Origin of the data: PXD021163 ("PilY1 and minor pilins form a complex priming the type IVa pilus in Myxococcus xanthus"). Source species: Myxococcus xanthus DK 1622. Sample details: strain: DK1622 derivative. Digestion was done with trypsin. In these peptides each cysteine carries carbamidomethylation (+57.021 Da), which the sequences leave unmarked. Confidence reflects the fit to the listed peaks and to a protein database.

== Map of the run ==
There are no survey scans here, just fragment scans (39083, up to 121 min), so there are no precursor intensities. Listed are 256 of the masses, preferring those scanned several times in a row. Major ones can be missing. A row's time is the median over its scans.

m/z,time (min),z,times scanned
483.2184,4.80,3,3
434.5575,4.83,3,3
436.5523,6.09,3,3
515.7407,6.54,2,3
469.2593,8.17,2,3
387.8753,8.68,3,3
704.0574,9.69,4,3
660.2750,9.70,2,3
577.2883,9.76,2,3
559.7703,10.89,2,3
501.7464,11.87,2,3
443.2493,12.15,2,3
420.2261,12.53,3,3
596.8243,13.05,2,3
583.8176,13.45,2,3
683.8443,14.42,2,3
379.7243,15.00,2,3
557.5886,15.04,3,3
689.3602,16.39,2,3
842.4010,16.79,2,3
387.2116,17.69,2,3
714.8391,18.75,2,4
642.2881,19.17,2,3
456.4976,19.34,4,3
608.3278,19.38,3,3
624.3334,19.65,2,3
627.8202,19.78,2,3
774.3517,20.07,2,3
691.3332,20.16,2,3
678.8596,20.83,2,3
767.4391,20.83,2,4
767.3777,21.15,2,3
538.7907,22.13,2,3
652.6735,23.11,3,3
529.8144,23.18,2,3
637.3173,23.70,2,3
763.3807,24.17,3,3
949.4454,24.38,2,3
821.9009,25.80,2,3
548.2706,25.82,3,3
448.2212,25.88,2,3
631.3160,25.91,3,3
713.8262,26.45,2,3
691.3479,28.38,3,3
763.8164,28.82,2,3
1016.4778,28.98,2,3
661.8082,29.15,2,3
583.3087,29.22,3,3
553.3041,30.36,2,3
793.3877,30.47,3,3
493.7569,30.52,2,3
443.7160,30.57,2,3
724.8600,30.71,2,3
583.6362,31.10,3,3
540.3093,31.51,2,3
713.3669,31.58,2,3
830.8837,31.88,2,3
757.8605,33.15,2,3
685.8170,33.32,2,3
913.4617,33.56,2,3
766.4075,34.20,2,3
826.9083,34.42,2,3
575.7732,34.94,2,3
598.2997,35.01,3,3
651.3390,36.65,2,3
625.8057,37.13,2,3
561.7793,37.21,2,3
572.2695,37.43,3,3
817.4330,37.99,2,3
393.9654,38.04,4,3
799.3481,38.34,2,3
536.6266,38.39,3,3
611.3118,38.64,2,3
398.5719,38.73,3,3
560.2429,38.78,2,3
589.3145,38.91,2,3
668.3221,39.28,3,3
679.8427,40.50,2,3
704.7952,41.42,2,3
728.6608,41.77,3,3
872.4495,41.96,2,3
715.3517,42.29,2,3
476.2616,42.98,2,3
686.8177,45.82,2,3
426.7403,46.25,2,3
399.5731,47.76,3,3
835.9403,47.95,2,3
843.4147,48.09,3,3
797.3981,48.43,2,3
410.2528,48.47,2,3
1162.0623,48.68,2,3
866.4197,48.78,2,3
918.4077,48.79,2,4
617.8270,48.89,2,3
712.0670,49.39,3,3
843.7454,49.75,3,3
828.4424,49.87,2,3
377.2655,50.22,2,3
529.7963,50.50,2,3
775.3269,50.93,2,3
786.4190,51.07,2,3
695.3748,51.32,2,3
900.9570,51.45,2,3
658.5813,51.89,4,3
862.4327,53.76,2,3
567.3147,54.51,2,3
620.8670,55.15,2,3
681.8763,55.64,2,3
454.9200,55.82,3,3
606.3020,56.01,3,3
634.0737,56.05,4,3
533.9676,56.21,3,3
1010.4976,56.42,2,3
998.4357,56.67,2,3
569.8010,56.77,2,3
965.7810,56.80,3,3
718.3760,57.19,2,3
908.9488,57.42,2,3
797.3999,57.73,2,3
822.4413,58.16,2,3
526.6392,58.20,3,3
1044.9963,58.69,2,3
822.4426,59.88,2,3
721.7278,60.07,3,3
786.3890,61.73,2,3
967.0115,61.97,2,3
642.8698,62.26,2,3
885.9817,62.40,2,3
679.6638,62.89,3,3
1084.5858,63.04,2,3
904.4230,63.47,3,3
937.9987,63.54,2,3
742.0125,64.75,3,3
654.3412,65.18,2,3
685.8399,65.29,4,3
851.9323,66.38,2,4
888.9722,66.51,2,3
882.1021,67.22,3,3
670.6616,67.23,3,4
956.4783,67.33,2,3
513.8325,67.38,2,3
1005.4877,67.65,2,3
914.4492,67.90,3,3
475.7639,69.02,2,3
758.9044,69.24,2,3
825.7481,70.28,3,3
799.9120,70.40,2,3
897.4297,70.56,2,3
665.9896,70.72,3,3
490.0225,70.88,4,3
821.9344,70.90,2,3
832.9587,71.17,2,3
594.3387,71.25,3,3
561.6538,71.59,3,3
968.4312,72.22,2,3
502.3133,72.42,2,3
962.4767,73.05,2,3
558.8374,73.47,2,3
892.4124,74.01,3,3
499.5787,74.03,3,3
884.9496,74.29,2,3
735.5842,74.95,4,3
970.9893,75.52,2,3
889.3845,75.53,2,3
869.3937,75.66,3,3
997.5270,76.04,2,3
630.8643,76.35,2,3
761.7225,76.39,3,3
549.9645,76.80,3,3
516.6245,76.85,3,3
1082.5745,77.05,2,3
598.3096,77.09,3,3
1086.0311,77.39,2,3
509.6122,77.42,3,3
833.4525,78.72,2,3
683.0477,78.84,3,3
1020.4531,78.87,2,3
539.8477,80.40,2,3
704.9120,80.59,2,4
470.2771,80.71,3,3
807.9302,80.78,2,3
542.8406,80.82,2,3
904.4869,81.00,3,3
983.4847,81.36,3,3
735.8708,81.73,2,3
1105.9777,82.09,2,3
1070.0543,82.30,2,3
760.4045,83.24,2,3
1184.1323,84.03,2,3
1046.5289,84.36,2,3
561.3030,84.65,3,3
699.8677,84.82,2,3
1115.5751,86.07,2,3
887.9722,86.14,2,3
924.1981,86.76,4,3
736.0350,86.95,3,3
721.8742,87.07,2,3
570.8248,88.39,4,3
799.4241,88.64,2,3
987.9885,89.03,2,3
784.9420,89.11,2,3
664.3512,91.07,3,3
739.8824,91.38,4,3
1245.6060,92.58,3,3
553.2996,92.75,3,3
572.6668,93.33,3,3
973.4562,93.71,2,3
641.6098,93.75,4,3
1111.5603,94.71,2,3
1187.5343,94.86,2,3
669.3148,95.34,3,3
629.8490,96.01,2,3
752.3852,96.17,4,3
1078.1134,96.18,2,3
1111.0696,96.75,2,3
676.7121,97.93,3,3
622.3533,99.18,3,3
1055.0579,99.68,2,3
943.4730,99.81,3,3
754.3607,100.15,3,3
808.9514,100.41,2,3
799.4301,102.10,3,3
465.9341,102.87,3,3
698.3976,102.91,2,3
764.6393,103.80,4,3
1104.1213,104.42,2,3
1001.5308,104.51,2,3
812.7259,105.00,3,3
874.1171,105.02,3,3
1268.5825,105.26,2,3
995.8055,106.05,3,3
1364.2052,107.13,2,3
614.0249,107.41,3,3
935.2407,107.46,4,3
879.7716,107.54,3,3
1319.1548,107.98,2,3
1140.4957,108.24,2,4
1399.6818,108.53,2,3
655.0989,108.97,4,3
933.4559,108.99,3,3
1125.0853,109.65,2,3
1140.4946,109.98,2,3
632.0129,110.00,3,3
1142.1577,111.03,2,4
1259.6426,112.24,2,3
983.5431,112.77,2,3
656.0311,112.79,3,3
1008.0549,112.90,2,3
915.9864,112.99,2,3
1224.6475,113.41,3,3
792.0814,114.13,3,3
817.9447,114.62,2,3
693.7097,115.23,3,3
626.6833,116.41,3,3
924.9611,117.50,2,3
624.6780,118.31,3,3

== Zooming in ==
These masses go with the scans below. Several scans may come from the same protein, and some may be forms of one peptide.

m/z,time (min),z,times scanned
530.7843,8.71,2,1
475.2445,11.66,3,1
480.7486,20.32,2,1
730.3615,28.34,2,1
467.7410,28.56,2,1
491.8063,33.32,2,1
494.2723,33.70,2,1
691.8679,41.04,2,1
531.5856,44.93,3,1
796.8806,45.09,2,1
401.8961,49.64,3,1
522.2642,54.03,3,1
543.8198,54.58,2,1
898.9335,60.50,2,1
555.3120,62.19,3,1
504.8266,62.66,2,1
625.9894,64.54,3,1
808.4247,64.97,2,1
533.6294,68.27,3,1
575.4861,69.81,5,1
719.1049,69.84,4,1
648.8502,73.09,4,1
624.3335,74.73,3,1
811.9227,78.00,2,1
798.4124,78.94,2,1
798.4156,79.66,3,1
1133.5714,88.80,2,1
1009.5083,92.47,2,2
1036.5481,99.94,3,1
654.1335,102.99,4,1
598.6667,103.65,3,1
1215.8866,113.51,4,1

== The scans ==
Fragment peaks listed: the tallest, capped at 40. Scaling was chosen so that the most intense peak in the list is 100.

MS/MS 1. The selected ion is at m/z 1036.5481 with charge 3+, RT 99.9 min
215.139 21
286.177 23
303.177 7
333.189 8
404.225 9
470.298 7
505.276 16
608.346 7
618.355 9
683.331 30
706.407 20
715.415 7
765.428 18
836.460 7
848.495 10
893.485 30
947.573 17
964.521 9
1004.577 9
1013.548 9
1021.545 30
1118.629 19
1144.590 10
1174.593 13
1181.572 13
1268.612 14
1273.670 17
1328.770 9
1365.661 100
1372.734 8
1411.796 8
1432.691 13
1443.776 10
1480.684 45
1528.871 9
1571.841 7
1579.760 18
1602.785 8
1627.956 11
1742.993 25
Possible sequences:
#1 TLALALQHVGGGPLTVVDPSCGAGAFLTAASR [0.99]
Ion assignments: 333.189: y3, 404.225: y4, 505.276: y5, 618.355: y6, 765.428: y7, 836.460: y8, 893.485: y9, 964.521: y10, 1021.545: y11, 1181.572: y12, 1268.612: y13, 1365.661: y14, 683.331: y14^2+, 1480.684: y15, 1579.760: y16, 215.139: b2, 286.177: b3, 470.298: b5, 848.495: b8, 947.573: b9, 1004.577: b10, 1118.629: b12, 608.346: b13^2+, 1328.770: b14, 715.415: b15^2+, 1528.871: b16, 1627.956: b17, 1742.993: b18, 1411.796: b15-18, 706.407: b15-18^2+

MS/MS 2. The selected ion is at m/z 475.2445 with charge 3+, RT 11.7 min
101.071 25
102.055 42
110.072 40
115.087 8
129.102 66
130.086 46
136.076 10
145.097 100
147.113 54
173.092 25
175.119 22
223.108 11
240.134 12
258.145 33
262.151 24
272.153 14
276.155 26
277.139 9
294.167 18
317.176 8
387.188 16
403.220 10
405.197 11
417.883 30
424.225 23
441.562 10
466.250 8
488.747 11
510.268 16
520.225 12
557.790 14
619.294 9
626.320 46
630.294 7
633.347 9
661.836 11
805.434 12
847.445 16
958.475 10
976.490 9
Possible sequences:
#1 TAHRPLEVDEEK [0.99]
Ion assignments: 147.113: y1, 276.155: y2, 405.197: y3, 520.225: y4, 619.294: y5, 958.475: y8, 557.790: y9^2+, 626.320: y10^2+, 417.883: y10^3+, 661.836: y11^2+, 441.562: y11^3+, 173.092: b2, 466.250: b4, 805.434: b7, 403.220: b7^2+, 510.268: b9^2+, 129.102: y1-18, 130.086: y1-17, 258.145: y2-18, 387.188: y3-18, 145.097: a2, 294.167: int. HR, 102.055: E immonium, 110.072: H immonium

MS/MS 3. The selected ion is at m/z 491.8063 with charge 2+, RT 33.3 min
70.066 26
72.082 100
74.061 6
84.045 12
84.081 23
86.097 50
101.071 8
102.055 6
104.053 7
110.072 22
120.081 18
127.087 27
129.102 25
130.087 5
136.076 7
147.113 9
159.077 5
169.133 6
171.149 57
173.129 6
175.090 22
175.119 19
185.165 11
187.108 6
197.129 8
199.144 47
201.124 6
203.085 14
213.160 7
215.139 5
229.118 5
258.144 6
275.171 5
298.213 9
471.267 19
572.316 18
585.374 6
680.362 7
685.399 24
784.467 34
Possible sequences:
#1 VVVLTPQAR [0.99]
Ion assignments: 175.119: y1, 471.267: y4, 572.316: y5, 685.399: y6, 784.467: y7, 199.144: b2, 298.213: b3, 171.149: a2, 185.165: int. VL-28, 197.129: int. LT-18, 213.160: int. VL, 215.139: int. LT, 70.066: P immonium, 72.082: V immonium, 74.061: T immonium, 84.045: Q-17 immonium, 86.097: L/I immonium, 101.071: Q immonium

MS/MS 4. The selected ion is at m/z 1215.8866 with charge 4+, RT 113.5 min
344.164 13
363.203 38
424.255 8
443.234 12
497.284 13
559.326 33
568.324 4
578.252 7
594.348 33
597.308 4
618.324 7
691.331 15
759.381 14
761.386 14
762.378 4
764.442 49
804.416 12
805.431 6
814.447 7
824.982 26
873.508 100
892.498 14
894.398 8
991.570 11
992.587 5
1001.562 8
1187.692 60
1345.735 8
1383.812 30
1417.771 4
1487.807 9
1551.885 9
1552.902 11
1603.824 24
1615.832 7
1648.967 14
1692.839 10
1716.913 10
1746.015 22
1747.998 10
Possible sequences: not identified

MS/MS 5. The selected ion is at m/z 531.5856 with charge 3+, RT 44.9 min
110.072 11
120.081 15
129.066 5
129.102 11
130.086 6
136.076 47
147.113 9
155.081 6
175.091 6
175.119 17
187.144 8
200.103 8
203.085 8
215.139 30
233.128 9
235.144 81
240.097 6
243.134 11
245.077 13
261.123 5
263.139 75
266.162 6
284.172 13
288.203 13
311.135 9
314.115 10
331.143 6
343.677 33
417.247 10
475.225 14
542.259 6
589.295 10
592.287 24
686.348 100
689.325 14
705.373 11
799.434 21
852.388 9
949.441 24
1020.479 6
Possible sequences:
#1 LEQAMAPYFEEHK [0.99]
Ion assignments: 147.113: y1, 284.172: y2, 542.259: y4, 689.325: y5, 852.388: y6, 949.441: y7, 475.225: y7^2+, 1020.479: y8, 243.134: b2, 129.102: y1-18, 130.086: y1-17, 266.162: y2-18, 215.139: a2, 331.143: int. QAM, 110.072: H immonium, 120.081: F immonium, 136.076: Y immonium
Likely also present: YVIPGDEIR [z=2] - 175.119: y1, 263.139: b2, 288.203: y2, 417.247: y3, 589.295: y5, 686.348: y6, 799.434: y7

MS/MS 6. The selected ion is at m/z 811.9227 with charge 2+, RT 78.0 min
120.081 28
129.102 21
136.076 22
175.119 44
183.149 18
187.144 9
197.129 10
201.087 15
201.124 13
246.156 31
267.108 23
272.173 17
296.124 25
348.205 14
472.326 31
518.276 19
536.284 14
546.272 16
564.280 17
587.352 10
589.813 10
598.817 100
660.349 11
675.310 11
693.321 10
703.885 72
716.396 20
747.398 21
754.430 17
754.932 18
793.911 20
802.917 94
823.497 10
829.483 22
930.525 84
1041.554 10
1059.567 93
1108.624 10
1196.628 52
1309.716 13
Possible sequences:
#1 ESPLHETIEDLIAR [0.99]
Ion assignments: 175.119: y1, 246.156: y2, 472.326: y4, 587.352: y5, 716.396: y6, 829.483: y7, 930.525: y8, 1059.567: y9, 1196.628: y10, 598.817: y10^2+, 1309.716: y11, 703.885: y12^2+, 747.398: y13^2+, 564.280: b5, 693.321: b6, 1041.554: y9-18, 589.813: y10-18^2+, 296.124: b3-18, 546.272: b5-18, 675.310: b6-18, 536.284: a5, 802.917: precursor-18^2+, 267.108: int. HE, 348.205: int. PLH

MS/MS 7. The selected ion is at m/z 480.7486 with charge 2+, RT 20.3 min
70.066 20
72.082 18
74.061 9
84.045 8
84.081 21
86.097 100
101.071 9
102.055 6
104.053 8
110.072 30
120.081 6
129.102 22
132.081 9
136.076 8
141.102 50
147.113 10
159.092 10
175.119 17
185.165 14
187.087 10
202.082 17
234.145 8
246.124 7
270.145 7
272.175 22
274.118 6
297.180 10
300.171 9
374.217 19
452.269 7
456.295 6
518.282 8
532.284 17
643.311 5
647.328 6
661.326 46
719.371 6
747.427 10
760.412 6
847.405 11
Possible sequences:
#1 LWETQQR [0.99]
Ion assignments: 175.119: y1, 532.284: y4, 661.326: y5, 847.405: y6, 300.171: b2, 643.311: y5-18, 272.175: a2, 74.061: T immonium, 84.045: E-18 immonium, 86.097: L/I immonium, 101.071: Q immonium, 102.055: E immonium, 159.092: W immonium

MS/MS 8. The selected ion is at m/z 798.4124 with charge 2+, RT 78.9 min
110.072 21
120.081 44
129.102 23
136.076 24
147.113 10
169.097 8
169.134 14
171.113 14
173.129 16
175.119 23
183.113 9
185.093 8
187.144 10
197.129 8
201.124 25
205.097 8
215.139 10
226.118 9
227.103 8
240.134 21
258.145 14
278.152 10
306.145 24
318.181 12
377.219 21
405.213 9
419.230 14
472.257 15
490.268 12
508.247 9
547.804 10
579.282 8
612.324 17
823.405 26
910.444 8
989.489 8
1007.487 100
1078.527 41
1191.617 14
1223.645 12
Possible sequences:
#1 VTGFLAPSPFATEMK [0.99]
Ion assignments: 147.113: y1, 278.152: y2, 508.247: y4, 579.282: y5, 823.405: y7, 910.444: y8, 1007.487: y9, 1078.527: y10, 1191.617: y11, 201.124: b2, 258.145: b3, 405.213: b4, 129.102: y1-18, 989.489: y9-18, 183.113: b2-18, 240.134: b3-18, 173.129: a2, 377.219: a4, 169.097: int. AP, 185.093: int. PS, 205.097: int. GF, 306.145: int. TGF, 318.181: int. GFL, 419.230: int. TGFL, 120.081: F immonium

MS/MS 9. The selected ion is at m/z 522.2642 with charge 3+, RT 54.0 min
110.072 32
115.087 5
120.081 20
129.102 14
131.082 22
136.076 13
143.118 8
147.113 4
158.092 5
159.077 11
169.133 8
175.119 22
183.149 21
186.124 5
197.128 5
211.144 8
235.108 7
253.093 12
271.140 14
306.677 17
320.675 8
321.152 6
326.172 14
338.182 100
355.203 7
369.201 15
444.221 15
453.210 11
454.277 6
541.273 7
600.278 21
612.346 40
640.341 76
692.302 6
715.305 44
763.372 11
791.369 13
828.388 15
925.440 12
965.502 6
Possible sequences:
#1 SAERPVPLDFDYR [0.99]
Ion assignments: 175.119: y1, 338.182: y2, 453.210: y3, 600.278: y4, 715.305: y5, 828.388: y6, 925.440: y7, 159.077: b2, 444.221: b4, 541.273: b5, 271.140: b5^2+, 640.341: b6, 320.675: b6^2+, 369.201: b7^2+, 965.502: b9, 158.092: y1-17, 131.082: a2, 612.346: a6, 169.133: int. PV-28, 183.149: int. PL-28, 197.128: int. PV, 211.144: int. PL, 326.172: int. PLD, 120.081: F immonium, 136.076: Y immonium

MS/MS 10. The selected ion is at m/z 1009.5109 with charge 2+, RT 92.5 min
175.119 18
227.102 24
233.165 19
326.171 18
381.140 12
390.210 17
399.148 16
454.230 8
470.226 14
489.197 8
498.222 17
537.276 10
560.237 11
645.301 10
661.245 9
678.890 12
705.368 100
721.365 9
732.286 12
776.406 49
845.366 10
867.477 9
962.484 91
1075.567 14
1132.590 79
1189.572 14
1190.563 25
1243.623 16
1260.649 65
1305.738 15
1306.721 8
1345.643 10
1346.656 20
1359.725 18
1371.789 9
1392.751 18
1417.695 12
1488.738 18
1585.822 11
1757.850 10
Possible sequences:
#1 FLN[+0.9840]GPEVQGIWAPAFGASR [0.98]
Ion assignments: 175.119: y1, 390.210: y4, 537.276: y5, 705.368: y7, 776.406: y8, 962.484: y9, 1075.567: y10, 1132.590: y11, 1260.649: y12, 1359.725: y13, 1585.822: y15, 1757.850: y17, 1243.623: y12-17, 233.165: a2, 227.102: int. PE, 326.171: int. PEV, 454.230: int. PEVQ

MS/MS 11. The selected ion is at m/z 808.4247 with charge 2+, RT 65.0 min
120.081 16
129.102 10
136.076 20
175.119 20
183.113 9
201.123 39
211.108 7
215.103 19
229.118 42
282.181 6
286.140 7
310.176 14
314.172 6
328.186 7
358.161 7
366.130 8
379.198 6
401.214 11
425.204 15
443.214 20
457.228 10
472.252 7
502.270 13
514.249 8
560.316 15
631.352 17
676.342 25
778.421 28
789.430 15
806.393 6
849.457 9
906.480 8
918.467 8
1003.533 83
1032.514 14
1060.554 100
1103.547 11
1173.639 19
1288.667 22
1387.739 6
Possible sequences:
#1 EVVDLGPGAFAGTQVR [0.99]
Ion assignments: 175.119: y1, 560.316: y5, 631.352: y6, 778.421: y7, 849.457: y8, 906.480: y9, 1003.533: y10, 502.270: y10^2+, 1060.554: y11, 1173.639: y12, 1288.667: y13, 1387.739: y14, 229.118: b2, 328.186: b3, 443.214: b4, 211.108: b2-18, 310.176: b3-18, 425.204: b4-18, 201.123: a2, 215.103: int. VD, 286.140: int. DLG, 314.172: int. VVD, 120.081: F immonium
Likely also present: YSDFANEIGFAPER [z=2] - 366.130: b3, 401.214: y3, 472.252: y4, 676.342: y6, 789.430: y7, 918.467: y8, 1032.514: y9, 1103.547: y10

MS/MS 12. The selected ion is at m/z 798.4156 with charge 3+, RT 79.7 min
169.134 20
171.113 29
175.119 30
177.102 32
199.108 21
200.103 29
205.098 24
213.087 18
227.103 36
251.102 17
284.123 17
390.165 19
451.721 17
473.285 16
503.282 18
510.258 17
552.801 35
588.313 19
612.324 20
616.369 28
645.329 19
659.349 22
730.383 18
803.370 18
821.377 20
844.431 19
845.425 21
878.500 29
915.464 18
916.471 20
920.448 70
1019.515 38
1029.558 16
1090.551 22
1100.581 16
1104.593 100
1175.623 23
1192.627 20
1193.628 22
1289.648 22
Possible sequences:
#1 KGFDTQGSVVAQAPEYVIENIK [0.90]
Ion assignments: 503.282: y4, 616.369: y5, 878.500: y7, 1104.593: y9, 552.801: y9^2+, 1175.623: y10, 588.313: y10^2+, 821.377: b8, 920.448: b9, 1019.515: b10, 510.258: b10^2+, 1090.551: b11, 1289.648: b13, 645.329: b13^2+, 803.370: b8-18, 451.721: b9-18^2+, 171.113: int. VA, 177.102: int. GF-28, 199.108: int. PE-28, 200.103: int. AQ, 205.098: int. GF, 227.103: int. PE, 390.165: int. PEY

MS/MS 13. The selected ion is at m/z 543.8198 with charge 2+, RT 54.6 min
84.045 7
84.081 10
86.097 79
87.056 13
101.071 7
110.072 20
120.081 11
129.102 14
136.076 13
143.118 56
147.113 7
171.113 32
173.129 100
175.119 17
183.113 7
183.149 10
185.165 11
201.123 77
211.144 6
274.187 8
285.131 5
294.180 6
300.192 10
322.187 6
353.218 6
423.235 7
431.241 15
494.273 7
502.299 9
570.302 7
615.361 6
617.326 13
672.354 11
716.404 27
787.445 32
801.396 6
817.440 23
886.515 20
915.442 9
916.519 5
Possible sequences:
#1 SLVATALHFK [0.99]
Ion assignments: 147.113: y1, 294.180: y2, 431.241: y3, 615.361: y5, 716.404: y6, 787.445: y7, 886.515: y8, 201.123: b2, 300.192: b3, 129.102: y1-18, 183.113: b2-18, 353.218: b4-18, 173.129: a2, 143.118: int. VA-28, 171.113: int. VA, 322.187: int. ALH, 423.235: int. TALH, 84.081: K-17 immonium, 86.097: L/I immonium, 110.072: H immonium, 120.081: F immonium

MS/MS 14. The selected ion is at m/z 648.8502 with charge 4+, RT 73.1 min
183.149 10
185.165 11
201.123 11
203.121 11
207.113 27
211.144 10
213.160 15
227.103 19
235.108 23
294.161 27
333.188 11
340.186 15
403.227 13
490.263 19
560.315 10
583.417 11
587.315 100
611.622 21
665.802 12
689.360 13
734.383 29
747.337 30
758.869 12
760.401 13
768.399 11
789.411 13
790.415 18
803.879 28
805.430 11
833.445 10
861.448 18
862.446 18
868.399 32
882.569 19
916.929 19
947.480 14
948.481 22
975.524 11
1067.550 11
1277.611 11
Possible sequences:
#1 TAHRPLEVDEEKLVLQFPSLDR [0.90]
Ion assignments: 403.227: y3, 490.263: y4, 587.315: y5, 294.161: y5^2+, 734.383: y6, 862.446: y7, 975.524: y8, 805.430: b7, 1277.611: b11, 340.186: int. PLE

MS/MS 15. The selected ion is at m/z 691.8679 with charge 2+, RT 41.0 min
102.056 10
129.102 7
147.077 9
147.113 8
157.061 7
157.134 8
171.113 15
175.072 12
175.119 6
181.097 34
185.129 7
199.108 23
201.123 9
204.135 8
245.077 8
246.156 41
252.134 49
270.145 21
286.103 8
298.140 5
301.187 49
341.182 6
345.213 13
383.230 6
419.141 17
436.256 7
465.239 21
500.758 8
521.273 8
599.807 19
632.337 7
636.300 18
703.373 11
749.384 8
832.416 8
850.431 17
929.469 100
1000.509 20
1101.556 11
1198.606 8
Possible sequences:
#1 LAPTAPEASALDAR [0.99]
Ion assignments: 175.119: y1, 246.156: y2, 632.337: y6, 703.373: y7, 832.416: y8, 929.469: y9, 465.239: y9^2+, 1000.509: y10, 500.758: y10^2+, 1101.556: y11, 1198.606: y12, 599.807: y12^2+, 185.129: b2, 383.230: b4, 436.256: b5-18, 157.134: a2, 171.113: int. PT-28, 181.097: int. PT-18, 199.108: int. PT, 252.134: int. APT-18, 270.145: int. APT, 298.140: int. APE, 341.182: int. APTA, 102.056: E immonium
Likely also present: SSEDITLDGYPGK [z=2] - 147.113: y1, 175.072: b2, 204.135: y2, 301.187: y3, 419.141: b4, 521.273: y5, 636.300: y6, 749.384: y7, 850.431: y8

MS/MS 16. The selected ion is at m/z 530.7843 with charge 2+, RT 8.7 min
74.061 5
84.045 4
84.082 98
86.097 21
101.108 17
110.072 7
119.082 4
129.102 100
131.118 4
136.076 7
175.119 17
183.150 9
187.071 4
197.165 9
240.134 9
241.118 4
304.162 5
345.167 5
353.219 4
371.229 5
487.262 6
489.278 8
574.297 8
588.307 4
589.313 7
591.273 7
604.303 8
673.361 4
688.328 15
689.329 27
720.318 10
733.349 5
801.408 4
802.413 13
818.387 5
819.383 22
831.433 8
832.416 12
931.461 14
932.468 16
Possible sequences:
#1 KLVETGEER [0.99]
Ion assignments: 175.119: y1, 304.162: y2, 591.273: y5, 720.318: y6, 819.383: y7, 932.468: y8, 101.108: a1, 74.061: T immonium, 84.045: E-18 immonium, 84.082: K-17 immonium, 86.097: L/I immonium

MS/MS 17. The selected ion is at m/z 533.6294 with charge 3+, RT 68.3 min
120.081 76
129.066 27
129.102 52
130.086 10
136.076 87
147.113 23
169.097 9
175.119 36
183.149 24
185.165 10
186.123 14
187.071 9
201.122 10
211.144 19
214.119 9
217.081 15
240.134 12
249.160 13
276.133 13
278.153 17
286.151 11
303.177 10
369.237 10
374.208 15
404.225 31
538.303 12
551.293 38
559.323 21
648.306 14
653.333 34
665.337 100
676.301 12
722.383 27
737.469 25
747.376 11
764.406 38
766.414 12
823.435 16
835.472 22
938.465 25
Possible sequences:
#1 GKYPIYLVNFTQR [0.99]
Ion assignments: 175.119: y1, 303.177: y2, 404.225: y3, 551.293: y4, 665.337: y5, 764.406: y6, 186.123: b2, 559.323: b5, 722.383: b6, 835.472: b7, 286.151: y2-17, 648.306: y5-17, 747.376: y6-17, 169.097: b2-17, 183.149: int. PI-28, 211.144: int. PI, 214.119: int. VN, 374.208: int. YPI, 120.081: F immonium, 136.076: Y immonium

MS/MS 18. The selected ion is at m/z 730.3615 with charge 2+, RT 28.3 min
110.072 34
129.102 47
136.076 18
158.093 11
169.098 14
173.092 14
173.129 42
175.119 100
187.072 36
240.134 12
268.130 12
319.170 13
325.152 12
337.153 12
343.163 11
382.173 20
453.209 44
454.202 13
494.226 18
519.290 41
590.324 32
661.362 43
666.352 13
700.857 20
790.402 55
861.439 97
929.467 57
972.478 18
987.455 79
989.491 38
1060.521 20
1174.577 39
Possible sequences:
#1 EGVNAQAEAAGSSLR [0.99]
Ion assignments: 175.119: y1, 519.290: y5, 590.324: y6, 661.362: y7, 790.402: y8, 861.439: y9, 989.491: y10, 1060.521: y11, 1174.577: y12, 187.072: b2, 158.093: y1-17, 972.478: y10-17, 268.130: b3-18, 382.173: b4-18, 453.209: b5-18, 454.202: b5-17

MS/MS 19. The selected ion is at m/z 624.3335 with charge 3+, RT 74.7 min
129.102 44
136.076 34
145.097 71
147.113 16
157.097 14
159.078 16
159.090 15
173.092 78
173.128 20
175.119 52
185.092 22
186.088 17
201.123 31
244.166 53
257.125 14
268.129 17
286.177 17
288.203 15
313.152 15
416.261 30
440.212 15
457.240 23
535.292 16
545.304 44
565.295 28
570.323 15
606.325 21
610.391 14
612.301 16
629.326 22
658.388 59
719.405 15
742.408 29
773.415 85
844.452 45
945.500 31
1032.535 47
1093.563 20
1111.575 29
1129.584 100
Possible sequences:
#1 TALSAANLPSTADLEQLR [0.99]
Ion assignments: 175.119: y1, 288.203: y2, 416.261: y3, 545.304: y4, 658.388: y5, 773.415: y6, 844.452: y7, 945.500: y8, 1032.535: y9, 1129.584: y10, 565.295: y10^2+, 173.092: b2, 286.177: b3, 629.326: b7, 742.408: b8, 1111.575: y10-18, 612.301: b7-17, 145.097: a2, 157.097: int. PS-28, 173.128: int. LS-28, 185.092: int. PS, 186.088: int. AN, 201.123: int. LS, 257.125: int. AAN

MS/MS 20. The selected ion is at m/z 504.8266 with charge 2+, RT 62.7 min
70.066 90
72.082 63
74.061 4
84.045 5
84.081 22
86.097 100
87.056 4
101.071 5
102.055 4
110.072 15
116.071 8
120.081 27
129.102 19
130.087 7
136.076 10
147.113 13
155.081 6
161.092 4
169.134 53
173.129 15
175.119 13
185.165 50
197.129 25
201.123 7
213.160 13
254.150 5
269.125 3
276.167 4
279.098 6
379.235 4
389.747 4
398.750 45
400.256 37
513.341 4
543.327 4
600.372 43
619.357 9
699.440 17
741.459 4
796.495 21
Possible sequences:
#1 LVPVSLPGVK [0.99]
Ion assignments: 147.113: y1, 400.256: y4, 513.341: y5, 600.372: y6, 699.440: y7, 796.495: y8, 398.750: y8^2+, 213.160: b2, 129.102: y1-18, 130.087: y1-17, 389.747: y8-18^2+, 185.165: a2, 155.081: int. PG, 169.134: int. VP-28, 173.129: int. SL-28, 197.129: int. VP, 201.123: int. SL, 254.150: int. PGV, 70.066: P immonium, 72.082: V immonium, 84.081: K-17 immonium, 86.097: L/I immonium

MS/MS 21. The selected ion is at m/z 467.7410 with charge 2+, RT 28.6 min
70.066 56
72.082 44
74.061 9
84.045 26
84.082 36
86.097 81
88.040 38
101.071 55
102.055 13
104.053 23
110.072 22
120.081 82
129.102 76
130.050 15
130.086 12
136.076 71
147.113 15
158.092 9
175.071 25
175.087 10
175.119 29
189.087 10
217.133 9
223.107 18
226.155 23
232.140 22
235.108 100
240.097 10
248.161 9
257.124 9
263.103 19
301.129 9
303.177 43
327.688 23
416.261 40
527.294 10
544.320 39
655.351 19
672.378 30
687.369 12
Possible sequences:
#1 DFQQIAGR [0.99]
Ion assignments: 175.119: y1, 232.140: y2, 303.177: y3, 416.261: y4, 544.320: y5, 672.378: y6, 263.103: b2, 158.092: y1-17, 527.294: y5-17, 655.351: y6-17, 88.040: a1, 235.108: a2, 257.124: int. QQ, 84.045: Q-17 immonium, 86.097: L/I immonium, 101.071: Q immonium, 120.081: F immonium

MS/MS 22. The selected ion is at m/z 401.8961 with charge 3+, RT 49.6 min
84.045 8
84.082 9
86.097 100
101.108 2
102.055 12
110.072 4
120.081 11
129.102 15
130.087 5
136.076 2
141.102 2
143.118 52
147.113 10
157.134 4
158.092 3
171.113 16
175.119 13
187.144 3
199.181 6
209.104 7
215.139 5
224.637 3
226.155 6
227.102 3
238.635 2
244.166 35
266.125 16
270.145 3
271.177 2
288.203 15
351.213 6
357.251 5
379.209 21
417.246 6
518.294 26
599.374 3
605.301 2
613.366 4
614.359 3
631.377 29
Possible sequences:
#1 AHGLPEELLPK [0.99]
Ion assignments: 147.113: y1, 244.166: y2, 357.251: y3, 599.374: y5, 209.104: b2, 266.125: b3, 379.209: b4, 238.635: b5^2+, 605.301: b6, 129.102: y1-18, 130.087: y1-17, 226.155: y2-18, 351.213: a4, 143.118: int. GL-28, 171.113: int. GL, 227.102: int. PE, 84.045: E-18 immonium, 84.082: K-17 immonium, 86.097: L/I immonium, 101.108: K immonium, 102.055: E immonium, 110.072: H immonium

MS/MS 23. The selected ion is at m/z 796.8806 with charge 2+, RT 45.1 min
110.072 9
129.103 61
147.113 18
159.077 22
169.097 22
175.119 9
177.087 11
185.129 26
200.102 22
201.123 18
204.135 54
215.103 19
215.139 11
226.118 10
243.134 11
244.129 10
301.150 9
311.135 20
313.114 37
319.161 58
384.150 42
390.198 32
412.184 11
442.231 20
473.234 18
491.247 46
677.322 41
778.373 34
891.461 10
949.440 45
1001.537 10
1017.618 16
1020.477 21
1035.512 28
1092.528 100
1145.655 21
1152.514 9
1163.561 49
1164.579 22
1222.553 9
The same neutral mass as scan 5, in a different charge state and at about the same time. Shared peaks include scan 5's b2, y1, y7 and y8.
Possible sequences:
#1 LEQAMAPYFEEHK [0.90]
Ion assignments: 147.113: y1, 949.440: y7, 1020.477: y8, 1222.553: y10, 243.134: b2, 442.231: b4, 129.103: y1-18, 215.139: a2, 110.072: H immonium

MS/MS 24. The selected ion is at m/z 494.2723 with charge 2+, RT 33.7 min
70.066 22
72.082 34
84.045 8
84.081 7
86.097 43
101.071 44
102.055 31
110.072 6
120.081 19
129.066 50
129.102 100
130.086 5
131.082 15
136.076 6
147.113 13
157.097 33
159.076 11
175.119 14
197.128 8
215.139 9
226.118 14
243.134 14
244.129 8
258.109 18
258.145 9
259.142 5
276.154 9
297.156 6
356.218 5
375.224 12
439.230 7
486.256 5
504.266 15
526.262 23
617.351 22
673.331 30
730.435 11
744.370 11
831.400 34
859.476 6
Possible sequences:
#1 GAEIIEVEK [0.99]
Ion assignments: 147.113: y1, 276.154: y2, 375.224: y3, 504.266: y4, 617.351: y5, 730.435: y6, 859.476: y7, 129.066: b2, 258.109: b3, 129.102: y1-18, 130.086: y1-17, 258.145: y2-18, 486.256: y4-18, 101.071: a2, 356.218: int. EII, 72.082: V immonium, 84.045: E-18 immonium, 84.081: K-17 immonium, 86.097: L/I immonium, 102.055: E immonium
Likely also present: GVSAFSYTR [z=2] - 157.097: b2, 175.119: y1, 244.129: b3, 439.230: y3, 526.262: y4, 673.331: y5, 744.370: y6, 831.400: y7

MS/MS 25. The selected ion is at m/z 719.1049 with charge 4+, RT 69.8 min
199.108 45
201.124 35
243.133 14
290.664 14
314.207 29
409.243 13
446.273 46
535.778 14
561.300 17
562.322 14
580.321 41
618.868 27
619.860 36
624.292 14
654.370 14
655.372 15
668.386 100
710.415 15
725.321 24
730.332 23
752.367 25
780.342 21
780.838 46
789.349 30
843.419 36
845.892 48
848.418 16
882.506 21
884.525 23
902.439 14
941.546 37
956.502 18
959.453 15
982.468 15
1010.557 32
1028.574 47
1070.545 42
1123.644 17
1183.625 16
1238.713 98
Possible sequences:
#1 FAVSHGMILNLLQSDHQTEGN[+0.9840]GGYKR [0.90]
Ion assignments: 580.321: y5, 290.664: y5^2+, 752.367: y7, 624.292: y11^2+, 725.321: y13^2+, 789.349: y14^2+, 845.892: y15^2+, 902.439: y16^2+, 959.453: y17^2+, 730.332: b7, 843.419: b8, 956.502: b9, 1070.545: b10, 535.778: b10^2+, 1183.625: b11, 780.342: y14-18^2+, 780.838: y14-17^2+

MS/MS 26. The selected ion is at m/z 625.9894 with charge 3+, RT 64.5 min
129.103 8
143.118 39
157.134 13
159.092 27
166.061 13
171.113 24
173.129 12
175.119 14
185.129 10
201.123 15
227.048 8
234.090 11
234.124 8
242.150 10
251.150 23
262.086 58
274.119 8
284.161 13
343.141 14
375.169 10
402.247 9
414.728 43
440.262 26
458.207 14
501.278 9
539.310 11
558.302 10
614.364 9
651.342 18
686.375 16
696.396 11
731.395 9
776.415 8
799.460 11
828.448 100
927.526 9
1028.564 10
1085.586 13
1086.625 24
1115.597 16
Possible sequences:
#1 TCITVWSSLPGPHPAPR [0.99]
Ion assignments: 175.119: y1, 440.262: y4, 731.395: y7, 828.448: y8, 414.728: y8^2+, 1028.564: y10, 1115.597: y11, 558.302: y11^2+, 651.342: y12^2+, 262.086: b2, 375.169: b3, 458.207: b4-18, 234.090: a2, 173.129: int. TV-28, 201.123: int. TV, 274.119: int. WS, 159.092: W immonium
Likely also present: IHEGGALLSAQLFHGGLR [z=3] - 251.150: b2, 402.247: y4, 686.375: y6, 799.460: y7, 1085.586: y10

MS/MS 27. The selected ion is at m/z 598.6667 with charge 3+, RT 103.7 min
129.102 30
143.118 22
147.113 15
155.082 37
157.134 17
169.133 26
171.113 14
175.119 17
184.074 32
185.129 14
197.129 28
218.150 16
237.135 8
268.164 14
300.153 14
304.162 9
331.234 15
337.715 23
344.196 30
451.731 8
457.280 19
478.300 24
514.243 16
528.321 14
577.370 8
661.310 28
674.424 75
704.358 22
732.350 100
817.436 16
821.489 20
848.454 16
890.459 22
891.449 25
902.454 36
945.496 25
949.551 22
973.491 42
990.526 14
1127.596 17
Possible sequences:
#1 RPEMFALGAFPVFLAK [0.99]
Ion assignments: 147.113: y1, 218.150: y2, 331.234: y3, 478.300: y4, 577.370: y5, 674.424: y6, 337.715: y6^2+, 821.489: y7, 949.551: y9, 514.243: b4, 661.310: b5, 732.350: b6, 902.454: b8, 451.731: b8^2+, 973.491: b9, 129.102: y1-18, 237.135: b2-17, 704.358: a6, 945.496: a9, 143.118: int. LG-28, 157.134: int. AL-28, 169.133: int. PV-28, 171.113: int. LG, 185.129: int. AL, 197.129: int. PV, 344.196: int. FPV, 457.280: int. PVFL, 528.321: int. PVFLA

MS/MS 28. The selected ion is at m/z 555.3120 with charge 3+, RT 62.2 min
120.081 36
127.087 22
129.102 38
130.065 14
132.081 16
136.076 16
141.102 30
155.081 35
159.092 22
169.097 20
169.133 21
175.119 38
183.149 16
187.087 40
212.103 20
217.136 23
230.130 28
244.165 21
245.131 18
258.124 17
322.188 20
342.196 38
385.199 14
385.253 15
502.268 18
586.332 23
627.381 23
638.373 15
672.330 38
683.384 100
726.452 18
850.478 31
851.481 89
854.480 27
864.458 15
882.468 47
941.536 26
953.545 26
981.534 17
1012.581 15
Possible sequences:
#1 TRDELGPLVPNLSPR [0.90]
Ion assignments: 175.119: y1, 586.332: y5, 683.384: y6, 342.196: y6^2+, 672.330: b6, 385.199: b7^2+, 882.468: b8, 981.534: b9, 864.458: b8-18, 953.545: a9

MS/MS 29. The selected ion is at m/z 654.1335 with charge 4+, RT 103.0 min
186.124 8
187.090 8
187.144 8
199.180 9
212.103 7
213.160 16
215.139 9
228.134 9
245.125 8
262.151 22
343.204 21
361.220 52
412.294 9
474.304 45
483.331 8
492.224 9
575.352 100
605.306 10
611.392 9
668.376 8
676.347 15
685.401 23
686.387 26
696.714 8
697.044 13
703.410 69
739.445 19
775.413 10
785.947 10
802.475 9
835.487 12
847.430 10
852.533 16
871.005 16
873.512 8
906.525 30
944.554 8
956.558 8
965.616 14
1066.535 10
Possible sequences:
#1 IGKLAQQLLSNEKFVAAVQTLVSR [0.99]
Ion assignments: 262.151: y2, 361.220: y3, 474.304: y4, 575.352: y5, 703.410: y6, 802.475: y7, 873.512: y8, 944.554: y9, 668.376: y18^3+, 412.294: b4, 483.331: b5, 611.392: b6, 739.445: b7, 852.533: b8, 965.616: b9, 785.947: b14^2+, 835.487: b15^2+, 871.005: b16^2+, 906.525: b17^2+, 245.125: y2-17, 685.401: y6-18, 686.387: y6-17, 186.124: int. GK, 187.144: int. TL-28, 213.160: int. LV, 215.139: int. TL, 228.134: int. VQ

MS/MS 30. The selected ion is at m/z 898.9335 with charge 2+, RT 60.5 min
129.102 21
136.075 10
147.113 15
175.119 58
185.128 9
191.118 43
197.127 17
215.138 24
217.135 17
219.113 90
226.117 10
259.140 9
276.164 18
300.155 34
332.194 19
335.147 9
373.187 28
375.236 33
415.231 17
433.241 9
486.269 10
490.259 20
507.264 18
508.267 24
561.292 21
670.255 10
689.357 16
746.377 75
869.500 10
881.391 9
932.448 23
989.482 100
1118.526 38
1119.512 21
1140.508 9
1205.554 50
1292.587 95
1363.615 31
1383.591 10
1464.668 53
Possible sequences: no reliable match

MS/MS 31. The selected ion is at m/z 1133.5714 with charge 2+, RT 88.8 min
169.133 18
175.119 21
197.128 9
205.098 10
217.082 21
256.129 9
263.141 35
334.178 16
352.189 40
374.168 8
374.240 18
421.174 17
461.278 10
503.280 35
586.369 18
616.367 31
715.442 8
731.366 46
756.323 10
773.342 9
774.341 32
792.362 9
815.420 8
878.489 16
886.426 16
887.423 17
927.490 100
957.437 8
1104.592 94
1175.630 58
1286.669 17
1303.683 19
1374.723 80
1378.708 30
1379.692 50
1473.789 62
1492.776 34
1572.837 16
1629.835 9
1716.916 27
Possible sequences:
#1 GFDTQGSVVAQAPEYVIENIK selected as M+1 [0.99]
Ion assignments: 374.240: y3, 503.280: y4, 616.367: y5, 715.442: y6, 878.489: y7, 1104.592: y9, 1175.630: y10, 1303.683: y11, 1374.723: y12, 1473.789: y13, 1572.837: y14, 1716.916: y16, 205.098: b2, 421.174: b4, 792.362: b8, 1286.669: y11-17, 774.341: b8-18, 217.082: int. DT, 374.168: int. TQGS

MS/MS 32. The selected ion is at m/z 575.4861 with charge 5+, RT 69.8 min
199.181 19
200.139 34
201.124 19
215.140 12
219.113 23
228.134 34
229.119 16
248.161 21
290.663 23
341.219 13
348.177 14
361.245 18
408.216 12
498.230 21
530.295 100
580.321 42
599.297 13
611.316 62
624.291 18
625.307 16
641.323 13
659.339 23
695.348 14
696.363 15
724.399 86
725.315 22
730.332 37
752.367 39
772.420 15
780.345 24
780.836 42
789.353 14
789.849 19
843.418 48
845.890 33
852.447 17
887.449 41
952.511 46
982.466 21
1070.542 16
Same neutral mass as scan 25, at another charge and at about the same time. The peaks in common include scan 25's b10, y5, y5^2+, y7, y11^2+, y13^2+, y14^2+ and y15^2+.
Possible sequences:
#1 FAVSHGMILNLLQSDHQTEGN[+0.9840]GGYKR [0.99]
Ion assignments: 580.321: y5, 290.663: y5^2+, 695.348: y6, 348.177: y6^2+, 752.367: y7, 982.466: y9, 624.291: y11^2+, 725.315: y13^2+, 789.353: y14^2+, 845.890: y15^2+, 219.113: b2, 599.297: b6, 730.332: b7, 843.418: b8, 1070.542: b10, 780.345: y14-18^2+, 780.836: y14-17^2+, 341.219: int. ILN, 789.849: y14^2+ isotope

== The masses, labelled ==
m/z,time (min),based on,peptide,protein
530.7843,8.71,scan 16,KLVETGEER,Uncharacterized protein (Q1D070)
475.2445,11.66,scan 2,TAHRPLEVDEEK,DNA methylase adenine-specific domain-containing protein (Q1D025)
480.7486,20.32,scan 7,LWETQQR,DEAD/DEAH box helicase (Q1D3N2)
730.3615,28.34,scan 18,EGVNAQAEAAGSSLR,Siderophore biosynthesis aminotransferase (Q1D696)
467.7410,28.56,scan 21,DFQQIAGR,DEAD/DEAH box helicase (Q1D3N2)
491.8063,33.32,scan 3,VVVLTPQAR,DEAD/DEAH box helicase (Q1D3N2)
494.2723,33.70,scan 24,GAEIIEVEK,DEAD/DEAH box helicase (Q1D3N2)
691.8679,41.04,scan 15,LAPTAPEASALDAR,DNA methylase adenine-specific domain-containing protein (Q1D025)
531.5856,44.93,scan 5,LEQAMAPYFEEHK,DEAD/DEAH box helicase (Q1D3N2)
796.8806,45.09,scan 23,LEQAMAPYFEEHK,DEAD/DEAH box helicase (Q1D3N2)
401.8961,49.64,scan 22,AHGLPEELLPK,DNA methylase adenine-specific domain-containing protein (Q1D025)
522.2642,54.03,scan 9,SAERPVPLDFDYR,DEAD/DEAH box helicase (Q1D3N2)
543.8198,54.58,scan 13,SLVATALHFK,DEAD/DEAH box helicase (Q1D3N2)
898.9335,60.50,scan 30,unlabelled,-
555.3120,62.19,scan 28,TRDELGPLVPNLSPR,DNA methylase adenine-specific domain-containing protein (Q1D025)
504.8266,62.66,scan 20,LVPVSLPGVK,DNA methylase adenine-specific domain-containing protein (Q1D025)
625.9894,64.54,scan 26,TCITVWSSLPGPHPAPR,DNA methylase adenine-specific domain-containing protein (Q1D025)
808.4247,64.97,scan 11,EVVDLGPGAFAGTQVR,DNA methylase adenine-specific domain-containing protein (Q1D025)
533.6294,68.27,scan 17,GKYPIYLVNFTQR,DEAD/DEAH box helicase (Q1D3N2)
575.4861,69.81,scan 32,FAVSHGMILNLLQSDHQTEGN[+0.9840]GGYKR,DEAD/DEAH box helicase (Q1D3N2)
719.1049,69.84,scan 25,FAVSHGMILNLLQSDHQTEGN[+0.9840]GGYKR,DEAD/DEAH box helicase (Q1D3N2)
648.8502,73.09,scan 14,TAHRPLEVDEEKLVLQFPSLDR,DNA methylase adenine-specific domain-containing protein (Q1D025)
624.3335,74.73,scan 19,TALSAANLPSTADLEQLR,Uncharacterized protein (Q1D070)
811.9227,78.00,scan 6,ESPLHETIEDLIAR,DEAD/DEAH box helicase (Q1D3N2)
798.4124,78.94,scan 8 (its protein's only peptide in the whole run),VTGFLAPSPFATEMK,dbsD (rests on one peptide)
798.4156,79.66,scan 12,KGFDTQGSVVAQAPEYVIENIK,DEAD/DEAH box helicase (Q1D3N2)
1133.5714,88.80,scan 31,GFDTQGSVVAQAPEYVIENIK selected as M+1,DEAD/DEAH box helicase (Q1D3N2)
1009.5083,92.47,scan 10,FLN[+0.9840]GPEVQGIWAPAFGASR,DNA methylase adenine-specific domain-containing protein (Q1D025)
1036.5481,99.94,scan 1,TLALALQHVGGGPLTVVDPSCGAGAFLTAASR,DNA methylase adenine-specific domain-containing protein (Q1D025)
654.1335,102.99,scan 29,IGKLAQQLLSNEKFVAAVQTLVSR,Uncharacterized protein (Q1D070)
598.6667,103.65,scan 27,RPEMFALGAFPVFLAK,Siderophore biosynthesis aminotransferase (Q1D696)
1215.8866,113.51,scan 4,unlabelled,-

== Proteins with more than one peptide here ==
- Scans 1, 2, 10, 11, 14, 15, 20, 22, 26 and 28: 10 peptides of DNA methylase adenine-specific domain-containing protein (MXAN_5861, Q1D025). These scans cover residues 35-56, 72-103, 244-276, 295-308, 319-328, 364-374, 491-505 and 526-544 of its 553 residues.
- Scans 3, 5, 6, 7, 9, 12, 13, 17, 21, 23, 24, 25, 31 and 32: 12 peptides of DEAD/DEAH box helicase (MXAN_4573, Q1D3N2). These scans cover residues 70-79, 210-249, 361-368, 372-393, 438-463, 494-502, 772-793 and 807-813 of its 849 residues.
- Scans 16, 19 and 29: 3 peptides of Uncharacterized protein (MXAN_5816, Q1D070). These scans cover residues 65-97 and 111-128 of its 156 residues.
- Scans 18 and 27: 2 peptides of Siderophore biosynthesis aminotransferase (MXAN_3640, Q1D696). These scans cover residues 45-60 and 337-351 of its 424 residues.